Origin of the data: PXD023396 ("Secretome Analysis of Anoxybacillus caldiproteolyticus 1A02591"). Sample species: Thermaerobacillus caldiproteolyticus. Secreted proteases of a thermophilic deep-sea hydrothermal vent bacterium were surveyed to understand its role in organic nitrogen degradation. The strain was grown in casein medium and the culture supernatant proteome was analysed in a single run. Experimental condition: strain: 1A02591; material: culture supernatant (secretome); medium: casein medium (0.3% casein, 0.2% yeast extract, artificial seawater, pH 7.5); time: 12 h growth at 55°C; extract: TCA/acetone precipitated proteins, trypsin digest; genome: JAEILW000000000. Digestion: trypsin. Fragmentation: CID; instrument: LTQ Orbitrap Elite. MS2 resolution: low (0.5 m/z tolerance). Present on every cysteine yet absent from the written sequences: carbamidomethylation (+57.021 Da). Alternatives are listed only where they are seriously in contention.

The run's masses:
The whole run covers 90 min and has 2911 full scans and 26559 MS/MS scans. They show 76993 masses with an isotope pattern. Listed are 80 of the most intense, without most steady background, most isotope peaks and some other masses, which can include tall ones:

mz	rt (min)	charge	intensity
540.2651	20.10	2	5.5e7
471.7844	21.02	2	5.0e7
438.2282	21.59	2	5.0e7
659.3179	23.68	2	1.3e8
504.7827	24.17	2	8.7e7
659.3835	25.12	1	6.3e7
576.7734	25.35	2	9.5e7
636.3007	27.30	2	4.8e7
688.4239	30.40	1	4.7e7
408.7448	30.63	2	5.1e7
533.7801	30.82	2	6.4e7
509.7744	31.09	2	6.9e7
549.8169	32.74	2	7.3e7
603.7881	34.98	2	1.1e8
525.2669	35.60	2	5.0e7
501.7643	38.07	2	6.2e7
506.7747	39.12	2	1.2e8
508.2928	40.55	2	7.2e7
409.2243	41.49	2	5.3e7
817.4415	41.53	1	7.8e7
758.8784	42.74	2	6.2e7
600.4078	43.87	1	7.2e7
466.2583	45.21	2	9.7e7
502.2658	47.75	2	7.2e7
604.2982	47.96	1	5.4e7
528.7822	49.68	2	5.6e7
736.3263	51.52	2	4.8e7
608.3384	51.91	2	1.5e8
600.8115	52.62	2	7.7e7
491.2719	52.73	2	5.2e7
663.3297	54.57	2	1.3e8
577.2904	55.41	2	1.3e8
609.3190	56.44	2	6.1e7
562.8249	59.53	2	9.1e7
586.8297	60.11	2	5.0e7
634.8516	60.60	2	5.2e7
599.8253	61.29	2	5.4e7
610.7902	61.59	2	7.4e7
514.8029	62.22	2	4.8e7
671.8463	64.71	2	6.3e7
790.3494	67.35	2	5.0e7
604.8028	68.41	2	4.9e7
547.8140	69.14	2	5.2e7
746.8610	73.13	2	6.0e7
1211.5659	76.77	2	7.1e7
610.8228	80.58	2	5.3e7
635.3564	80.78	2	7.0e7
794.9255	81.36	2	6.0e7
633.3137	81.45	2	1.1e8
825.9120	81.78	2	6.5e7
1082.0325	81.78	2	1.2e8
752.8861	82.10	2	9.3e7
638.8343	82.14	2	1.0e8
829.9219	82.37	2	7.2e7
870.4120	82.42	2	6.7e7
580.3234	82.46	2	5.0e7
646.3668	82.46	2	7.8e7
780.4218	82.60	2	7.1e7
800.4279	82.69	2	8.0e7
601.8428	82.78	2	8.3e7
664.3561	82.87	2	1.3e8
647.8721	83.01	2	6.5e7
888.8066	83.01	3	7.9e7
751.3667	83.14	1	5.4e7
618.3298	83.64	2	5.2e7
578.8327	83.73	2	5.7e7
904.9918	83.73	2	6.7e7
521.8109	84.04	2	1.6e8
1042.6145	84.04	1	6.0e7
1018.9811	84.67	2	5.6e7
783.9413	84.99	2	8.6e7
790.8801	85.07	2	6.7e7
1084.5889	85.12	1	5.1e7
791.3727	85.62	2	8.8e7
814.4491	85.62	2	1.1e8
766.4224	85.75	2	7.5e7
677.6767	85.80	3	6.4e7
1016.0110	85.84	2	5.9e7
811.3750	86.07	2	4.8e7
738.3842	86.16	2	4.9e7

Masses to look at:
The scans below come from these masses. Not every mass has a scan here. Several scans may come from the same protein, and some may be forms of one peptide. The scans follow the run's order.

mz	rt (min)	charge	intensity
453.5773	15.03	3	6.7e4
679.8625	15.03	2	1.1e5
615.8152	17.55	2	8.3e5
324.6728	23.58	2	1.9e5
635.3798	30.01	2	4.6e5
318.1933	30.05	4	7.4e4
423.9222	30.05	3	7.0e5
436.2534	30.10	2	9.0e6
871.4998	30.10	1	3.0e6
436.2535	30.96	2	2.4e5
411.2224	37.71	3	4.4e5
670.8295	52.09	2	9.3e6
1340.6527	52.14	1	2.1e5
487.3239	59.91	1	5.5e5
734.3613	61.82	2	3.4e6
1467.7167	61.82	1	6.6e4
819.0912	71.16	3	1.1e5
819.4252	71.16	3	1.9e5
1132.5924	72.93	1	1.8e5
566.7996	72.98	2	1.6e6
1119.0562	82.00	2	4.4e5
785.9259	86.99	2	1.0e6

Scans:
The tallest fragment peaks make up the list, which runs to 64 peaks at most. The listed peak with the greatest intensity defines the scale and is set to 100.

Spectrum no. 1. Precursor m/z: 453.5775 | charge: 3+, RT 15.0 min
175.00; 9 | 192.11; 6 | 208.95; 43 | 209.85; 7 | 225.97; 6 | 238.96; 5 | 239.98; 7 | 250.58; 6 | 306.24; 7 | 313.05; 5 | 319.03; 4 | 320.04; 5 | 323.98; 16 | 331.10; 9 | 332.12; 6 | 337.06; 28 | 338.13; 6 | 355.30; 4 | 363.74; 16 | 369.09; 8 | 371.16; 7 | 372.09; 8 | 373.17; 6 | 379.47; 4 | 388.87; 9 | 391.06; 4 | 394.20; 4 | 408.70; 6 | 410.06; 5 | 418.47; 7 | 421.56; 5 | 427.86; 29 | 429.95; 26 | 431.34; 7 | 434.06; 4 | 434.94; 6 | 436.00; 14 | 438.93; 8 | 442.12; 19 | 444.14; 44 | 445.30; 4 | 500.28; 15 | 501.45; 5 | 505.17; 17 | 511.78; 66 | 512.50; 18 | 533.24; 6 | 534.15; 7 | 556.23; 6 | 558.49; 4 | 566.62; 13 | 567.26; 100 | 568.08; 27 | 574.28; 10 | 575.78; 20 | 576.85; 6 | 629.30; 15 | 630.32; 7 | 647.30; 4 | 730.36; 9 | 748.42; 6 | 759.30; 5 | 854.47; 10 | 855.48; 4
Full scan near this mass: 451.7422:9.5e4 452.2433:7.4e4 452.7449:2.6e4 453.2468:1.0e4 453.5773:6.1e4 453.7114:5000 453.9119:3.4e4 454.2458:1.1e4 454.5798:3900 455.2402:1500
Labelled peaks:
500.28 → y4+
629.30 → y5+ +E
854.47 → y7+ +PQ
427.86 → y7++
511.78 → y9++ +PA
575.78 → y10++ +Q
208.95 → b2+ +AH
337.06 → b3+ +Q
434.06 → b4+ +P
505.17 → b5+ +A
730.36 → b7+ +PQ
320.04 → b3-NH3+
429.95 → y11+++ or b8++
567.26 → y10-H2O++ or y10-NH3++
501.45 → y4+ iso1
630.32 → y5+ iso1
855.48 → y7+ iso1
Top hit: AHQPAPQEPQKK
ID confidence: secure
Other possibilities: none
From: Translation initiation factor IF-2 (infB, A0A7V9Z4N4, Thermaerobacillus caldiproteolyticus)

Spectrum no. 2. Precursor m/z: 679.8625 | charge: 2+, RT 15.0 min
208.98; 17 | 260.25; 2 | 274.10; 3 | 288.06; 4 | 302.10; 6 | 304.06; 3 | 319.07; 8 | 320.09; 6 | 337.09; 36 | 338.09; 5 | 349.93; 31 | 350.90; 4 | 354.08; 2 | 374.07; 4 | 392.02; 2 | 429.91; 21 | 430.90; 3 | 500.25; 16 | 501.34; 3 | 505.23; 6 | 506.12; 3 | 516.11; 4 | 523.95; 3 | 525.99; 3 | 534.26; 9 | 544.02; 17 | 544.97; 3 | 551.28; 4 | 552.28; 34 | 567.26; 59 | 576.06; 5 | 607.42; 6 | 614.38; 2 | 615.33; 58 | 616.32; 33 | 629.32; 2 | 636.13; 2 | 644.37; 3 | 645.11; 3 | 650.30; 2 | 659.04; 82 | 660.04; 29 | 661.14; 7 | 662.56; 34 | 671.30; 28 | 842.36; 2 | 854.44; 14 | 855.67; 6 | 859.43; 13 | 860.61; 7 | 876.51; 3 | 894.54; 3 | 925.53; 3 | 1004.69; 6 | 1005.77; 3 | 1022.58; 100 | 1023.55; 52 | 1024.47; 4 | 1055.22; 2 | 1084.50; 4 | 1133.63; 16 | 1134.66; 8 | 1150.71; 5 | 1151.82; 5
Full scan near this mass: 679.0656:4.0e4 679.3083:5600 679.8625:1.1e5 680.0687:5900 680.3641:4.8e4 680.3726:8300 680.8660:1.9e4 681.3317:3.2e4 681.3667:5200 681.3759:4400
Same neutral mass as scan 1, in a different charge state and at about the same time. Shared peaks include that scan's b2+, b3+, b5+, y4+, y5+ and y7+.
Labelled peaks:
500.25 → y4+
629.32 → y5+ +E
854.44 → y7+ +PQ
925.53 → y8+ +A
1022.58 → y9+ +P
1150.71 → y10+ +Q
644.37 → y11++ +H
208.98 → b2+ +AH
337.09 → b3+ +Q
505.23 → b5+ +PA
859.43 → b8+ +PQE
1084.50 → b10+ +PQ
1133.63 → y10-NH3+
319.07 → b3-H2O+
842.36 → b8-NH3+
501.34 → y4+ iso1
860.61 → b8+ iso1
1023.55 → y9+ iso1
1134.66 → y10-NH3+ iso1
Top hit: AHQPAPQEPQKK
ID confidence: secure
Other possibilities: none
From: Translation initiation factor IF-2 (infB, A0A7V9Z4N4, Thermaerobacillus caldiproteolyticus)

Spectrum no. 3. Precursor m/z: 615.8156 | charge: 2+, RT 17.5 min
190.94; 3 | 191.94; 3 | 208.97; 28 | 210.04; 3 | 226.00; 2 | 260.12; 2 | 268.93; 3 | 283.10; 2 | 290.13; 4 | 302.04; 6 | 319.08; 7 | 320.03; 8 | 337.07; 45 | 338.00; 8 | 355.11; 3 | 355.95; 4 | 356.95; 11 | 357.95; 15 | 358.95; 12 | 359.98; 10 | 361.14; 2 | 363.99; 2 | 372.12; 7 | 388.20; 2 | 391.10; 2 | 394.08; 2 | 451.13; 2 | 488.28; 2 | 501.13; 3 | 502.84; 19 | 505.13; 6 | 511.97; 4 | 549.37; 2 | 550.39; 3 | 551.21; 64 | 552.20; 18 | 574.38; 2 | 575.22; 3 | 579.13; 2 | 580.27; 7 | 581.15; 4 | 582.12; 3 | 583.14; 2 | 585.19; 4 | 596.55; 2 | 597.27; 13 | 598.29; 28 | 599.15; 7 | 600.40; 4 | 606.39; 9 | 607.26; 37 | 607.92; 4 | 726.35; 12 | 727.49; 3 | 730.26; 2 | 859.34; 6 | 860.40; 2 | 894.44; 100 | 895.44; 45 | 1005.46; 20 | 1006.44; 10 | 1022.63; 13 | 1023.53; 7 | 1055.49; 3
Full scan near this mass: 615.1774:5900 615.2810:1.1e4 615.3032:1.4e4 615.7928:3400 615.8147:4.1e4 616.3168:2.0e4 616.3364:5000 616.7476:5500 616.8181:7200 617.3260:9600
Relative to scan 2, the neutral mass is about 128.09 Da lighter. The peaks in common include scan 2's b2+, b3+, b5+ and b8+. Moved by the same mass: that scan's y4+ to 372.12 (y3+ here), y5+ to 501.13 (y4+ here), y7+ to 726.35 (y6+ here), y9+ to 894.44 (y8+ here), y10+ to 1022.63 (y9+ here).
Labelled peaks:
372.12 → y3+ +PQK
501.13 → y4+ +E
726.35 → y6+ +PQ
894.44 → y8+ +PA
1022.63 → y9+ +Q
208.97 → b2+ +AH
337.07 → b3+ +Q
505.13 → b5+ +PA
730.26 → b7+ +PQ
859.34 → b8+ +E
1005.46 → y9-NH3+
502.84 → y9-H2O++
190.94 → b2-H2O+
319.08 → b3-H2O+
320.03 → b3-NH3+
488.28 → b5-NH3+
585.19 → b6-NH3+
607.26 → parent-H2O++
727.49 → y6+ iso1
860.40 → b8+ iso1
895.44 → y8+ iso1
1006.44 → y9-NH3+ iso1
1023.53 → y9+ iso1
Top hit: AHQPAPQEPQK
ID confidence: probable
Other possibilities: none
From: Translation initiation factor IF-2 (infB, A0A7V9Z4N4, Thermaerobacillus caldiproteolyticus)

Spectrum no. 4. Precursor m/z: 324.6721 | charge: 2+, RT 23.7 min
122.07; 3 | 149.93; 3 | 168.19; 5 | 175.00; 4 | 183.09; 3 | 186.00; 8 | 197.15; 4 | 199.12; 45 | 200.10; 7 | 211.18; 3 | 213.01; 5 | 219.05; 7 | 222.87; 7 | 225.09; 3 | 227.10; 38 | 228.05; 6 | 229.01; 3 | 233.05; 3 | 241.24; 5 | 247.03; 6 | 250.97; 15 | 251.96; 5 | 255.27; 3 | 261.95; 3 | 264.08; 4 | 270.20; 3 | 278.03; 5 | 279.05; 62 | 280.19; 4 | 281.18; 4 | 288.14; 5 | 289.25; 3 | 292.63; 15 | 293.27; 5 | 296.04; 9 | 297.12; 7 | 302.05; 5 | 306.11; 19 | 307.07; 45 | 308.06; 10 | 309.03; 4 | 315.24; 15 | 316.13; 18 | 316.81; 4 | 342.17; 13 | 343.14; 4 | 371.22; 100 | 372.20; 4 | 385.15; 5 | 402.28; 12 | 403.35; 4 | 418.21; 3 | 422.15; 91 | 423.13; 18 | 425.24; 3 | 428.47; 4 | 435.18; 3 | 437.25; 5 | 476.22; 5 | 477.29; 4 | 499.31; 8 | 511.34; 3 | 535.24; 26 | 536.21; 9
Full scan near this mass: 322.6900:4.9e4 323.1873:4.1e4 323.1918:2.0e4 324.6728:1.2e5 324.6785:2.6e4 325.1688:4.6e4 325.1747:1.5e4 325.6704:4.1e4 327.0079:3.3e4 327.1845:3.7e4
Labelled peaks: -
Top hit: unidentified

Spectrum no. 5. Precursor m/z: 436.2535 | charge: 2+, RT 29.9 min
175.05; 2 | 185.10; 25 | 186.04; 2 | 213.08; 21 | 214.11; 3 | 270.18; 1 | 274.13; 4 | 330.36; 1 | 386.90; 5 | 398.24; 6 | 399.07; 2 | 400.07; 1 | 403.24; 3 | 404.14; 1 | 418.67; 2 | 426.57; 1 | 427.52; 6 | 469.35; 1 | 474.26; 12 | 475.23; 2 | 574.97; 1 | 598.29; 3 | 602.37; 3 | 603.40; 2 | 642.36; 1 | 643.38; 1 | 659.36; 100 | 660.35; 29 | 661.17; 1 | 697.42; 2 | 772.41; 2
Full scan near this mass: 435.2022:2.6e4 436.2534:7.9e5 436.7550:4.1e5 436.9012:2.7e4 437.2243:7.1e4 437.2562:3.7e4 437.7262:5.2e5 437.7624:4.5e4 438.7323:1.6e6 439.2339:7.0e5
Labelled peaks:
175.05 → y1+ +R
274.13 → y2+ +V
403.24 → y3+ +E
474.26 → y4+ +A
602.37 → y5+ +Q
659.36 → y6+ +G
386.90 → y7++ +I
213.08 → b2+ +VI
398.24 → b4+ +GQ
598.29 → b6+ +AE
697.42 → b7+ +V
185.10 → a2+
399.07 → b4+ iso1
404.14 → y3+ iso1
475.23 → y4+ iso1
660.35 → y6+ iso1
Top hit: VIGQAEVR
ID confidence: secure
Other possibilities: none
From: Translation initiation factor IF-2 (infB, A0A7V9Z4N4, Thermaerobacillus caldiproteolyticus)

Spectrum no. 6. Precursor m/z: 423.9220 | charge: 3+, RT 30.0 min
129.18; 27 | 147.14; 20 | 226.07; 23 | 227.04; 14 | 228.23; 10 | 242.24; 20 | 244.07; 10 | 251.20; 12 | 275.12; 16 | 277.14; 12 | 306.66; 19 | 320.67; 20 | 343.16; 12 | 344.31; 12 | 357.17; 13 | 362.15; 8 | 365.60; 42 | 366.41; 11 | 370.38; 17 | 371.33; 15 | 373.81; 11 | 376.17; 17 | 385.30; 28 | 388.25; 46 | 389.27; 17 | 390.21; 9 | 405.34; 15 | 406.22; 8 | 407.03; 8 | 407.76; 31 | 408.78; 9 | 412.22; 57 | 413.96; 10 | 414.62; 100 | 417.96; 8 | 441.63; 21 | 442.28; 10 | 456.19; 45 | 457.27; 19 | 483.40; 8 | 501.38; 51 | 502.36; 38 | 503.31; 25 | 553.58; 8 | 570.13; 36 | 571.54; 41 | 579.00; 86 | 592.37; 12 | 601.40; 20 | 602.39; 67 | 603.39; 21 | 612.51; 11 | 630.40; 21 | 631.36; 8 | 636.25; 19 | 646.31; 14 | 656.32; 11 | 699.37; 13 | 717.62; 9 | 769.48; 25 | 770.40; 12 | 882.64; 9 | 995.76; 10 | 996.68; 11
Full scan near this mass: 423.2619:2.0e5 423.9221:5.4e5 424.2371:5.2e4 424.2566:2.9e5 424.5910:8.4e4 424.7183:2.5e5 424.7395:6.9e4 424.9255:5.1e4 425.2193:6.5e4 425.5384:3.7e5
Labelled peaks:
147.14 → y1+ +K
275.12 → y2+ +K
388.25 → y3+ +I
501.38 → y4+ +I
251.20 → y4++
630.40 → y5+ +E
407.76 → y7++ +PS
579.00 → y10++ +GRE
456.19 → b4+
277.14 → b5++ +P
320.67 → b6++ +S
769.48 → b7+ +E
385.30 → b7++
483.40 → y4-H2O+
376.17 → b7-H2O++
553.58 → b10-H2O++
417.96 → parent-H2O+++
389.27 → y3+ iso1
457.27 → b4+ iso1
631.36 → y5+ iso1
770.40 → b7+ iso1
Top hit: LGREPSEIIKK
ID confidence: secure
Other possibilities: none
From: Translation initiation factor IF-2 (infB, A0A7V9Z4N4, Thermaerobacillus caldiproteolyticus)

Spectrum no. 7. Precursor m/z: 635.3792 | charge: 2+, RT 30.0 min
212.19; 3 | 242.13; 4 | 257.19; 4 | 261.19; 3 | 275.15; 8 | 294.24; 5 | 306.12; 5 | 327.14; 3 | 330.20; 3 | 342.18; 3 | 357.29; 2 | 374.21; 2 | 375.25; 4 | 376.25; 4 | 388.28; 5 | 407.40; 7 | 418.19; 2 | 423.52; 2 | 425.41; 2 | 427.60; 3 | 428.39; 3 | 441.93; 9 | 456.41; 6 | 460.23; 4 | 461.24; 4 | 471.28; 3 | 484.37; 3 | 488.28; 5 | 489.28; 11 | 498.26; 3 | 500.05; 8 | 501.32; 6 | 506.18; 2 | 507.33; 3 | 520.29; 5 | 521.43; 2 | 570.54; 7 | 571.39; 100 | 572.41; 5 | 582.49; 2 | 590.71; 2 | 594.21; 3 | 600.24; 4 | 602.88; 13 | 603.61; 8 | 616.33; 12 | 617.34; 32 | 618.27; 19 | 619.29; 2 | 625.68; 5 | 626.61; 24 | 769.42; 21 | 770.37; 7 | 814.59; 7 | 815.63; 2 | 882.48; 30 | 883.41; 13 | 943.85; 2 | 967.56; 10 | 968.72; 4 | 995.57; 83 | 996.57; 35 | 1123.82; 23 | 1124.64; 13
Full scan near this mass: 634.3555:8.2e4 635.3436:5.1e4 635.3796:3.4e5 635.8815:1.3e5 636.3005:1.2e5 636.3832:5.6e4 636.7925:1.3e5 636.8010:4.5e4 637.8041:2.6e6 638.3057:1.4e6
Same neutral mass as scan 6, at another charge and at about the same time. Shared peaks include scan 6's b4+, b7+, y2+, y3+ and y4+.
Labelled peaks:
275.15 → y2+ +KK
388.28 → y3+ +I
501.32 → y4+ +I
814.59 → y7+ +PSE
327.14 → b3+ +LGR
456.41 → b4+ +E
769.42 → b7+ +PSE
882.48 → b8+ +I
441.93 → b8++
995.57 → b9+ +I
1123.82 → b10+ +K
257.19 → y2-H2O+
484.37 → y4-NH3+
428.39 → a4+
967.56 → a9+
626.61 → parent-H2O++
770.37 → b7+ iso1
815.63 → y7+ iso1
883.41 → b8+ iso1
996.57 → b9+ iso1
1124.64 → b10+ iso1
Top hit: LGREPSEIIKK
ID confidence: probable
Other possibilities: none
From: Translation initiation factor IF-2 (infB, A0A7V9Z4N4, Thermaerobacillus caldiproteolyticus)

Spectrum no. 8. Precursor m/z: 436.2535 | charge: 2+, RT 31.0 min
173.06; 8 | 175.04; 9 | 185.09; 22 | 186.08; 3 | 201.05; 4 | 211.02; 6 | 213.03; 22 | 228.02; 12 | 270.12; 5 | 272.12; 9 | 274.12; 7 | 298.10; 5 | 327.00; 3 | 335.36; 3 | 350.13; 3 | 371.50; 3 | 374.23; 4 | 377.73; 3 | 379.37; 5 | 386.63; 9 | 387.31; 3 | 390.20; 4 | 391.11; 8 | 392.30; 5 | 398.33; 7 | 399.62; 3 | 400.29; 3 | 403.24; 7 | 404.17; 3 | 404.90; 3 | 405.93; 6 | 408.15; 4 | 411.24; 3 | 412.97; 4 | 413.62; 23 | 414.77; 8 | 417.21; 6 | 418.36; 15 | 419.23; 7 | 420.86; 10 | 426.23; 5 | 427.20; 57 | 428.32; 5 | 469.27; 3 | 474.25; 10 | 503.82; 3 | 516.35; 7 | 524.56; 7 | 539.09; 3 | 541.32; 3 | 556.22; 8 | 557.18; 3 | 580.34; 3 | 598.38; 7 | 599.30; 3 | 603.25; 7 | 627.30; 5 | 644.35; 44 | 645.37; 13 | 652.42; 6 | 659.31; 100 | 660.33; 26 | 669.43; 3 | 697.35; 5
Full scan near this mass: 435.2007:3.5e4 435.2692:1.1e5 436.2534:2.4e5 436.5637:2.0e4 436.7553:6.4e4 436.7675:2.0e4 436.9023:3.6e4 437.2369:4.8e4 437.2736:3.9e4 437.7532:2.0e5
Same precursor as scan 5. Shared peaks include that scan's b6+, b7+, y1+, y2+, y3+, y4+, y6+ and y7++.
Labelled peaks:
175.04 → y1+ +R
274.12 → y2+ +V
403.24 → y3+ +E
474.25 → y4+ +A
659.31 → y6+ +GQ
386.63 → y7++ +I
213.03 → b2+ +VI
270.12 → b3+ +G
398.33 → b4+ +Q
469.27 → b5+ +A
598.38 → b6+ +E
697.35 → b7+ +V
580.34 → b6-H2O+
185.09 → a2+
427.20 → parent-H2O++
599.30 → b6+ iso1
660.33 → y6+ iso1
Top hit: VIGQAEVR
ID confidence: secure
Other possibilities: none
From: Translation initiation factor IF-2 (infB, A0A7V9Z4N4, Thermaerobacillus caldiproteolyticus)

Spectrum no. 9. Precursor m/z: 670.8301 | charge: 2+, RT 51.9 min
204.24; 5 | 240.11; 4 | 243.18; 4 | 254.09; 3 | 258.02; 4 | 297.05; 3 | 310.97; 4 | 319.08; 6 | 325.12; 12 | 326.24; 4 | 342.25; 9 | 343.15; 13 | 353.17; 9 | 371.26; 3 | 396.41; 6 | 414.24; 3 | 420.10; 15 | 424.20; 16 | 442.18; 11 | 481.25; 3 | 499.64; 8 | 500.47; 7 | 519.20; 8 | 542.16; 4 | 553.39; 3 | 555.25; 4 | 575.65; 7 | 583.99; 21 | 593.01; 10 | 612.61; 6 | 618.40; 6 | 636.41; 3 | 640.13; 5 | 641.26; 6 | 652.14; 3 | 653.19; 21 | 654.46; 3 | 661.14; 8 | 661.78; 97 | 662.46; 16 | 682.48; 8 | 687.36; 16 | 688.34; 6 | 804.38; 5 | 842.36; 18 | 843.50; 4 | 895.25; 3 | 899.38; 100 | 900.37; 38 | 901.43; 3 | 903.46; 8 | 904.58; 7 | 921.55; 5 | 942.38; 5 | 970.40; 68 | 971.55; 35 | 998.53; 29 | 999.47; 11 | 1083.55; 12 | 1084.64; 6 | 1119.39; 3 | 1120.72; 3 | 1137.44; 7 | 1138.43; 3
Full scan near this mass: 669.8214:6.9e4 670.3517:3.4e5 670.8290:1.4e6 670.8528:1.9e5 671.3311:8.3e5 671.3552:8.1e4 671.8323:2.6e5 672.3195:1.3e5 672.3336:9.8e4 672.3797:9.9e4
Labelled peaks:
204.24 → y2+ +GK
319.08 → y3+ +D
420.10 → y4+ +T
519.20 → y5+ +V
682.48 → y6+ +Y
842.36 → y7+ +C
899.38 → y8+ +G
970.40 → y9+ +A
1083.55 → y10+ +I
593.01 → y11++ +T
258.02 → b3+ +VGT
371.26 → b4+ +I
442.18 → b5+ +A
921.55 → b9+
1137.44 → b11+ +TD
583.99 → y11-H2O++
240.11 → b3-H2O+
353.17 → b4-H2O+
424.20 → b5-H2O+
481.25 → b6-H2O+
641.26 → b7-H2O+
804.38 → b8-H2O+
903.46 → b9-H2O+
1119.39 → b11-H2O+
343.15 → a4+
414.24 → a5+
661.78 → parent-H2O++
843.50 → y7+ iso1
900.37 → y8+ iso1
971.55 → y9+ iso1
1084.64 → y10+ iso1
1138.43 → b11+ iso1
Top hit: VGTIAGCYVTDGK
ID confidence: secure
Other possibilities: none
From: Translation initiation factor IF-2 (infB, A0A7V9Z4N4, Thermaerobacillus caldiproteolyticus)

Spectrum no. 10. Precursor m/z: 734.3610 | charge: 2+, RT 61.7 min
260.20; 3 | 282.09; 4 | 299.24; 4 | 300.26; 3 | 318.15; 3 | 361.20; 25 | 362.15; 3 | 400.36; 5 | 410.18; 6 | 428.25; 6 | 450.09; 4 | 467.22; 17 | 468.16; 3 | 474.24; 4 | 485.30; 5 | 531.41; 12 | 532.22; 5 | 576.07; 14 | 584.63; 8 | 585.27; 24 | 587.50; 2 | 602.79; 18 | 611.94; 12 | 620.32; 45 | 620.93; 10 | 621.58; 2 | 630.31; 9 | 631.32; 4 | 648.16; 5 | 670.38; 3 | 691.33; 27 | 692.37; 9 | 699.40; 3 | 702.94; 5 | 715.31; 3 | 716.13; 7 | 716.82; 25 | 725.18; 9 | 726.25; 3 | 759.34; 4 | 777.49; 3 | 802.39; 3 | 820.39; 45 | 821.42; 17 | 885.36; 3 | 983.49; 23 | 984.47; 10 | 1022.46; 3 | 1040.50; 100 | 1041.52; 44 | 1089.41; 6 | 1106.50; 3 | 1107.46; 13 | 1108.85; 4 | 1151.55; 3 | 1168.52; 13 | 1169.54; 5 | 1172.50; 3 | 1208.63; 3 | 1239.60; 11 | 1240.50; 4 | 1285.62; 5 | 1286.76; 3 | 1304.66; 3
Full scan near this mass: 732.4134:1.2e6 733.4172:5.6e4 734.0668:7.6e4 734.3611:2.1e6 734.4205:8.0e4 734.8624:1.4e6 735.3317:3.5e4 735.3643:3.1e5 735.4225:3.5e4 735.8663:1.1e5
Labelled peaks:
260.20 → y2+ +IK
361.20 → y3+ +T
474.24 → y4+ +L
531.41 → y5+ +G
691.33 → y6+ +C
820.39 → y7+ +E
983.49 → y8+ +Y
1040.50 → y9+ +G
1168.52 → y10+ +Q
585.27 → y10++
1239.60 → y11+ +A
620.32 → y11++
428.25 → b4+
485.30 → b5+ +G
648.16 → b6+ +Y
1107.46 → b10+
1208.63 → b11+ +T
802.39 → y7-H2O+
1022.46 → y9-H2O+
1151.55 → y10-NH3+
282.09 → b3-H2O+
410.18 → b4-H2O+
467.22 → b5-H2O+
630.31 → b6-H2O+
759.34 → b7-H2O+
1089.41 → b10-H2O+
1304.66 → b12-NH3+
725.18 → parent-H2O++
362.15 → y3+ iso1
532.22 → y5+ iso1
692.37 → y6+ iso1
821.42 → y7+ iso1
984.47 → y8+ iso1
1041.52 → y9+ iso1
1169.54 → y10+ iso1
1240.50 → y11+ iso1
Top hit: EVAQGYECGLTIK
ID confidence: secure
Other possibilities: none
From: Translation initiation factor IF-2 (infB, A0A7V9Z4N4, Thermaerobacillus caldiproteolyticus)

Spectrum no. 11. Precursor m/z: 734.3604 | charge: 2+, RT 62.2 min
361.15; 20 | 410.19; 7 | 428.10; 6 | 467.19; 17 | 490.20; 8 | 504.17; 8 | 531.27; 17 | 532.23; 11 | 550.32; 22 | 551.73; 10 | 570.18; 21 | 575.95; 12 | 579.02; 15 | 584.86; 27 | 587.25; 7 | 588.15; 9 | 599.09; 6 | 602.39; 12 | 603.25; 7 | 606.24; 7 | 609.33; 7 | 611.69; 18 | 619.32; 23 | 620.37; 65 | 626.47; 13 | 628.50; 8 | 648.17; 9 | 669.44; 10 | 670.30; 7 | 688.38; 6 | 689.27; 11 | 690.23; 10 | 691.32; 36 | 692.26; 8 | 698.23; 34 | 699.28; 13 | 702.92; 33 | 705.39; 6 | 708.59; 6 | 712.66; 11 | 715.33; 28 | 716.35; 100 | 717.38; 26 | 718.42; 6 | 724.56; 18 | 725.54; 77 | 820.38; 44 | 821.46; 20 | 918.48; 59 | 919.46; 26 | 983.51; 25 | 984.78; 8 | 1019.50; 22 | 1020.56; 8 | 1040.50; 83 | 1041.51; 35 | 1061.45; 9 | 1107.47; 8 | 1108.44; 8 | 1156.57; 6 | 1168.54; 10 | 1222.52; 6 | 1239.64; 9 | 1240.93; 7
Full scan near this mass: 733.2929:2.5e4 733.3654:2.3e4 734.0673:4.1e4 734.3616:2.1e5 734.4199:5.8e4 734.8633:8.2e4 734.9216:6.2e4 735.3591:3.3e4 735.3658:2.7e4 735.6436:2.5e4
Same precursor as scan 10. The peaks in common include that scan's y6+, y7+, y8+, y9+, y10+, y10++, y11+ and y11++.
Labelled peaks:
361.15 → y3+ +TIK
531.27 → y5+ +GL
691.32 → y6+ +C
820.38 → y7+ +E
983.51 → y8+ +Y
1040.50 → y9+ +G
1168.54 → y10+ +Q
584.86 → y10++
1239.64 → y11+ +A
620.37 → y11++
428.10 → b4+
648.17 → b6+ +GY
1107.47 → b10+
1222.52 → y11-NH3+
410.19 → b4-H2O+
467.19 → b5-H2O+
725.54 → parent-H2O++
692.26 → y6+ iso1
821.46 → y7+ iso1
1041.51 → y9+ iso1
Top hit: EVAQGYECGLTIK
ID confidence: secure
Other possibilities: none
From: Translation initiation factor IF-2 (infB, A0A7V9Z4N4, Thermaerobacillus caldiproteolyticus)

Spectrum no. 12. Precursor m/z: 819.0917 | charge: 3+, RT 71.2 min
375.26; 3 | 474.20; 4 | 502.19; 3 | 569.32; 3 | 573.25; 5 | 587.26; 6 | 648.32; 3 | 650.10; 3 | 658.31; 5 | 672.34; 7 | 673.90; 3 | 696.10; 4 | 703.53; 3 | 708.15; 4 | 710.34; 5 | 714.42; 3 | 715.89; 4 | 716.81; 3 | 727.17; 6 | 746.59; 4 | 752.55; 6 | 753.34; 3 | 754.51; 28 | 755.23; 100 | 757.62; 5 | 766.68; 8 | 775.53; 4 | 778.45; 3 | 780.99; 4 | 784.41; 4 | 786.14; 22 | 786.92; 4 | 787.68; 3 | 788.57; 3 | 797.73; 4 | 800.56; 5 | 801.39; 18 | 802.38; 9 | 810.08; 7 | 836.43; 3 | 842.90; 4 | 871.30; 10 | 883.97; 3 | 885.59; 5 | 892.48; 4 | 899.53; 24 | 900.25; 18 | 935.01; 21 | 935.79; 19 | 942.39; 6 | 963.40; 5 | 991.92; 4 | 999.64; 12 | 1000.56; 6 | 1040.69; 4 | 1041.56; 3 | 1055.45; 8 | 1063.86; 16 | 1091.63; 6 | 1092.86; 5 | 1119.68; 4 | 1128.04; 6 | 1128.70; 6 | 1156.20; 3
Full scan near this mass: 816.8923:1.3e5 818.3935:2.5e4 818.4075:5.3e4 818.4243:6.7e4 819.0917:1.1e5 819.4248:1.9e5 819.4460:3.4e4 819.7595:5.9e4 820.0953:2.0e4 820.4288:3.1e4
Labelled peaks:
375.26 → y3+ +NNK
474.20 → y4+ +V
573.25 → y5+ +V
672.34 → y6+ +V
800.56 → y7+ +Q
963.40 → y8+ +Y
1091.63 → y10+ +GA
786.14 → y14++
871.30 → y16++ +GI
899.53 → y17++ +G
935.01 → y18++ +A
999.64 → y19++ +E
1063.86 → y20++ +Q
1128.04 → y21++ +E
587.26 → b5+
658.31 → b6+ +A
892.48 → b17++
754.51 → b8-H2O+
755.23 → b8-NH3+
Top hit: VTEQEAGGITQHIGAYQVVVNNK
ID confidence: secure
Other possibilities: none
From: Translation initiation factor IF-2 (infB, A0A7V9Z4N4, Thermaerobacillus caldiproteolyticus)

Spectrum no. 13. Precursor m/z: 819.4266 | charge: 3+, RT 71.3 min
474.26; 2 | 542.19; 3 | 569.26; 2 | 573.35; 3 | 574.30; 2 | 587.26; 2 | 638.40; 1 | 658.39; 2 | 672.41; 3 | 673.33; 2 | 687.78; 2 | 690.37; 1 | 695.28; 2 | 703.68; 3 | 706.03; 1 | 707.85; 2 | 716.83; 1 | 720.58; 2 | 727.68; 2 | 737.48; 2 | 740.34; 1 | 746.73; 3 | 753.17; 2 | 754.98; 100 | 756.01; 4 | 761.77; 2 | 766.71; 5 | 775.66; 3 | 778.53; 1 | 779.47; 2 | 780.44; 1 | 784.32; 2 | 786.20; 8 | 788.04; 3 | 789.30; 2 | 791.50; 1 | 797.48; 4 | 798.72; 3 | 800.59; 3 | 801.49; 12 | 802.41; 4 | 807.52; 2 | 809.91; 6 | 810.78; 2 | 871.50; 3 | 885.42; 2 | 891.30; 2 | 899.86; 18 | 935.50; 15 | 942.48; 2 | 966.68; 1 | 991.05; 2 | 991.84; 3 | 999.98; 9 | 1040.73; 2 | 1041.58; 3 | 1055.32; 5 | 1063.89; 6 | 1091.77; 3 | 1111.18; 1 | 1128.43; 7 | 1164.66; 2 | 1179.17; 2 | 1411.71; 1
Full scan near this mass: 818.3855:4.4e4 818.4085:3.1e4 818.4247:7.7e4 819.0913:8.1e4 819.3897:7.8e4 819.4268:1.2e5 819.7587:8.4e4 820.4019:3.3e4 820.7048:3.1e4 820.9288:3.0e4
Compared with scan 12, this peptide measures about 1.00 Da heavier. Recurring here: that scan's b5+, y4+, y5+, y6+, y16++, y17++, y18++ and y19++.
Labelled peaks:
474.26 → y4+
573.35 → y5+ +V
672.41 → y6+ +V
801.49 → y7+ +Q(deam)
871.50 → y16++
899.86 → y17++ +G
935.50 → y18++ +A
999.98 → y19++ +E
587.26 → b5+
885.42 → b9+
1041.58 → b20++
569.26 → b5-H2O+
802.41 → y7+ iso1
Top hit: VTEQEAGGITQHIGAYQ(deam)VVVNNK
ID confidence: uncertain
Other possibilities: VTEQEAGGITQ(deam)HIGAYQVVVNNK (outside chance); VTEQEAGGITQHIGAYQVVVNNK picked at isotope +1 (outside chance)
From: Translation initiation factor IF-2 (infB, A0A7V9Z4N4, Thermaerobacillus caldiproteolyticus), if the peptide is right

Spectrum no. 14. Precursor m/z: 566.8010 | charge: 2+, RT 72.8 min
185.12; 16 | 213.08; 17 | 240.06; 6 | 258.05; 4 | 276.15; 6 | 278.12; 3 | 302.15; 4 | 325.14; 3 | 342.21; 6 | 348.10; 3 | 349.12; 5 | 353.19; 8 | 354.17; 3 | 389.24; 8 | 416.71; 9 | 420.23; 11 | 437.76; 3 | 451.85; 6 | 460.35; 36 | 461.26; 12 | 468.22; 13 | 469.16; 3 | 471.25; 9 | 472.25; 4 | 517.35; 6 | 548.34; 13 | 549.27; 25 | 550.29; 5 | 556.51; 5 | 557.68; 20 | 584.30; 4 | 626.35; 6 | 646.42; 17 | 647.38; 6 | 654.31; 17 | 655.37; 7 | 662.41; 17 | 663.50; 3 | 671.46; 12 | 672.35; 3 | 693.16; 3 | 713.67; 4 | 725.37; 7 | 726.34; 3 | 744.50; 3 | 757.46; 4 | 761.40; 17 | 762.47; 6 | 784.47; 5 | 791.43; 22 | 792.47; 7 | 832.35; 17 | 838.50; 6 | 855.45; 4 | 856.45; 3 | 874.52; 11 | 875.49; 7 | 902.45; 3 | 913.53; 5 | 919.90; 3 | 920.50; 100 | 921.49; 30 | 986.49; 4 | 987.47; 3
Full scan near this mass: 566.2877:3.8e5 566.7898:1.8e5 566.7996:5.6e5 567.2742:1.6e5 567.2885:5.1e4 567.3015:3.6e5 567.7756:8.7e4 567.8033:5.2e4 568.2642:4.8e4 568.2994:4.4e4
Labelled peaks:
278.12 → y2+ +MK
349.12 → y3+ +A
420.23 → y4+ +A
549.27 → y5+ +E
662.41 → y6+ +I
791.43 → y7+ +E
920.50 → y8+ +E
517.35 → y9++ +I
213.08 → b2+ +VI
342.21 → b3+ +E
471.25 → b4+ +E
584.30 → b5+ +I
784.47 → b7+ +EA
855.45 → b8+ +A
986.49 → b9+ +M
902.45 → y8-H2O+
185.12 → a2+
557.68 → parent-H2O++
472.25 → b4+ iso1
550.29 → y5+ iso1
663.50 → y6+ iso1
792.47 → y7+ iso1
921.49 → y8+ iso1
987.47 → b9+ iso1
Top hit: VIEEIEAAMK
ID confidence: secure
Other possibilities: none
From: Translation initiation factor IF-2 (infB, A0A7V9Z4N4, Thermaerobacillus caldiproteolyticus)

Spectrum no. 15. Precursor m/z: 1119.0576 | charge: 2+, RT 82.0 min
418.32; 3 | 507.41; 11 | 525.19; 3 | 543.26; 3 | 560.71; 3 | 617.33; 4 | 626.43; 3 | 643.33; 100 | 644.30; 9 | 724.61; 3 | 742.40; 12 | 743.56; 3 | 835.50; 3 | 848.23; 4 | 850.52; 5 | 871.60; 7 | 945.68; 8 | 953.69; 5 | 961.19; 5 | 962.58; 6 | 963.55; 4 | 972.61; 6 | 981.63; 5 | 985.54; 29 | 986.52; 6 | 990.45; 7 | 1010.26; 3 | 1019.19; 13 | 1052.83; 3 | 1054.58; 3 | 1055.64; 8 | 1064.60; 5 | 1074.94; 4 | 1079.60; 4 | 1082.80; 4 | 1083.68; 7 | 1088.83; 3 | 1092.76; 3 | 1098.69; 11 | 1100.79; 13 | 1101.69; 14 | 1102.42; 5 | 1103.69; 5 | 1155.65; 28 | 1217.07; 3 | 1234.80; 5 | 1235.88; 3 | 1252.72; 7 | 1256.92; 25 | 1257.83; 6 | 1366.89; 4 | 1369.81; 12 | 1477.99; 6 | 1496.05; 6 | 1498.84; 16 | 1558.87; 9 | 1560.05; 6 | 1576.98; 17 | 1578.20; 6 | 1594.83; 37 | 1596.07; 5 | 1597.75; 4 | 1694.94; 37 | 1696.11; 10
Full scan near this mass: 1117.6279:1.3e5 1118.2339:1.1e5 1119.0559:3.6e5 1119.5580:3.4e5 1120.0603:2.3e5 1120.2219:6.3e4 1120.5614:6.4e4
Labelled peaks:
418.32 → y4+
643.33 → y6+ +PQ
742.40 → y7+ +V
871.60 → y8+ +E
985.54 → y9+ +N
1098.69 → y10+ +L
1155.65 → y11+ +G
1369.81 → y13+ +IT
1498.84 → y14+ +E
1694.94 → y16+ +PV
848.23 → y16++
1019.19 → y20++
543.26 → b6+
981.63 → b10+
1252.72 → b13+ +TGL
1366.89 → b14+ +N
1594.83 → b16+ +EV
626.43 → y6-NH3+
850.52 → b9-H2O+
1064.60 → b11-H2O+
1234.80 → b13-H2O+
1576.98 → b16-H2O+
953.69 → a10+
644.30 → y6+ iso1
743.56 → y7+ iso1
986.52 → y9+ iso1
1235.88 → b13-H2O+ iso1
1696.11 → y16+ iso1
Top hit: EAGPSTPVEITGLNEVPQAGDR
ID confidence: secure
Other possibilities: none
From: Translation initiation factor IF-2 (infB, A0A7V9Z4N4, Thermaerobacillus caldiproteolyticus)

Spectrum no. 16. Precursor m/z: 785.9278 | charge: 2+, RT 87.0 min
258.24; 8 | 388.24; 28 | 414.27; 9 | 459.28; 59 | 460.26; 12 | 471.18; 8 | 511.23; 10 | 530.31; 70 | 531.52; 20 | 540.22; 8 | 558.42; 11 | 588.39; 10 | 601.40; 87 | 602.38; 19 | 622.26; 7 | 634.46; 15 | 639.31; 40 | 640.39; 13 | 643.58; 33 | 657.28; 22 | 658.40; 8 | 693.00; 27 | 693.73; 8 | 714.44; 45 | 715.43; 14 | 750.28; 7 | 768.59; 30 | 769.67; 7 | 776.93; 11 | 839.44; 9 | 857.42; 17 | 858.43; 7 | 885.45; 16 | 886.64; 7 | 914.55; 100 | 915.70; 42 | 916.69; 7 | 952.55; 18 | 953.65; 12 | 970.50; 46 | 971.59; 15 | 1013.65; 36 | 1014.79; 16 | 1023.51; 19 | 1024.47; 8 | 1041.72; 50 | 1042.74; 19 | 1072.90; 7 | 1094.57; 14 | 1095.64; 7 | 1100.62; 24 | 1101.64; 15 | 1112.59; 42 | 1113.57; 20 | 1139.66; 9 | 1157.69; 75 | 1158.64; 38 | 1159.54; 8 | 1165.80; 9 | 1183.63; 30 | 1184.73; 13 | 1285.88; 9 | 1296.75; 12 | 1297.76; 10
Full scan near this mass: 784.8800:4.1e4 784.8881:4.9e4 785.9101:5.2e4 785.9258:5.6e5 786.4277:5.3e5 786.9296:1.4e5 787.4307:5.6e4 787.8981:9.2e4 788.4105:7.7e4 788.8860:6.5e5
Labelled peaks:
388.24 → y3+ +LQK
459.28 → y4+ +A
530.31 → y5+ +A
601.40 → y6+ +A
714.44 → y7+ +L
914.55 → y9+ +EA
1013.65 → y10+ +V
1100.62 → y11+ +S
1157.69 → y12+ +G
643.58 → y13++ +Q
693.00 → y14++ +V
750.28 → y15++ +D
414.27 → b4+
471.18 → b5+ +G
657.28 → b7+ +SV
857.42 → b9+ +EA
970.50 → b10+ +L
1112.59 → b12+ +AA
1183.63 → b13+ +A
1296.75 → b14+ +L
1139.66 → y12-H2O+
540.22 → b6-H2O+
639.31 → b7-H2O+
839.44 → b9-H2O+
952.55 → b10-H2O+
1023.51 → b11-H2O+
1094.57 → b12-H2O+
776.93 → parent-H2O++
460.26 → y4+ iso1
602.38 → y6+ iso1
658.40 → b7+ iso1
715.43 → y7+ iso1
858.43 → b9+ iso1
915.70 → y9+ iso1
953.65 → b10-H2O+ iso1
971.59 → b10+ iso1
1014.79 → y10+ iso1
1101.64 → y11+ iso1
1113.57 → b12+ iso1
1158.64 → y12+ iso1
1184.73 → b13+ iso1
1297.76 → b14+ iso1
Top hit: ADVQGSVEALAAALQK
ID confidence: secure
Other possibilities: none
From: Translation initiation factor IF-2 (infB, A0A7V9Z4N4, Thermaerobacillus caldiproteolyticus)

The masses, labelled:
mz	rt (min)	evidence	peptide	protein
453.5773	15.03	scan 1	AHQPAPQEPQKK	infB
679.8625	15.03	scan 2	AHQPAPQEPQKK	infB
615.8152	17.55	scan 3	AHQPAPQEPQK	infB
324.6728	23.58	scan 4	unknown	-
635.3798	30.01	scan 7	LGREPSEIIKK	infB
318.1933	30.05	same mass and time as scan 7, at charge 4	LGREPSEIIKK	infB
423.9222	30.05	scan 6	LGREPSEIIKK	infB
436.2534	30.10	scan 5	VIGQAEVR	infB
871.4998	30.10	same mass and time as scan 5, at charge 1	VIGQAEVR	infB
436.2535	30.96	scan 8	VIGQAEVR	infB
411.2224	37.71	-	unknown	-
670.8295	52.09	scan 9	VGTIAGCYVTDGK	infB
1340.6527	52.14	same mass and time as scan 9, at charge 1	VGTIAGCYVTDGK	infB
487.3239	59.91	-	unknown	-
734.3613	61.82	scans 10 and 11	EVAQGYECGLTIK	infB
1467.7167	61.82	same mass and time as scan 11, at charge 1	EVAQGYECGLTIK	infB
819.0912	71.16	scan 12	VTEQEAGGITQHIGAYQVVVNNK	infB
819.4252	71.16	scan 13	VTEQEAGGITQHIGAYQ(deam)VVVNNK (uncertain)	infB, if the peptide is right
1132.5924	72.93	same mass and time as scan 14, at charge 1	VIEEIEAAMK	infB
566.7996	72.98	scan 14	VIEEIEAAMK	infB
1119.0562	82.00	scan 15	EAGPSTPVEITGLNEVPQAGDR	infB
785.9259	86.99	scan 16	ADVQGSVEALAAALQK	infB

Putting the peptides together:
- Scans 1, 2, 3, 5, 6, 7, 8, 9, 10, 11, 12, 14, 15 and 16: 10 peptides of Translation initiation factor IF-2 (infB, A0A7V9Z4N4, Thermaerobacillus caldiproteolyticus). These scans cover residues 129-140, 164-174, 256-278, 459-480, 535-550, 614-623, 634-641, 649-661 and 694-706 of its 728 residues. Scan 13 may belong here too.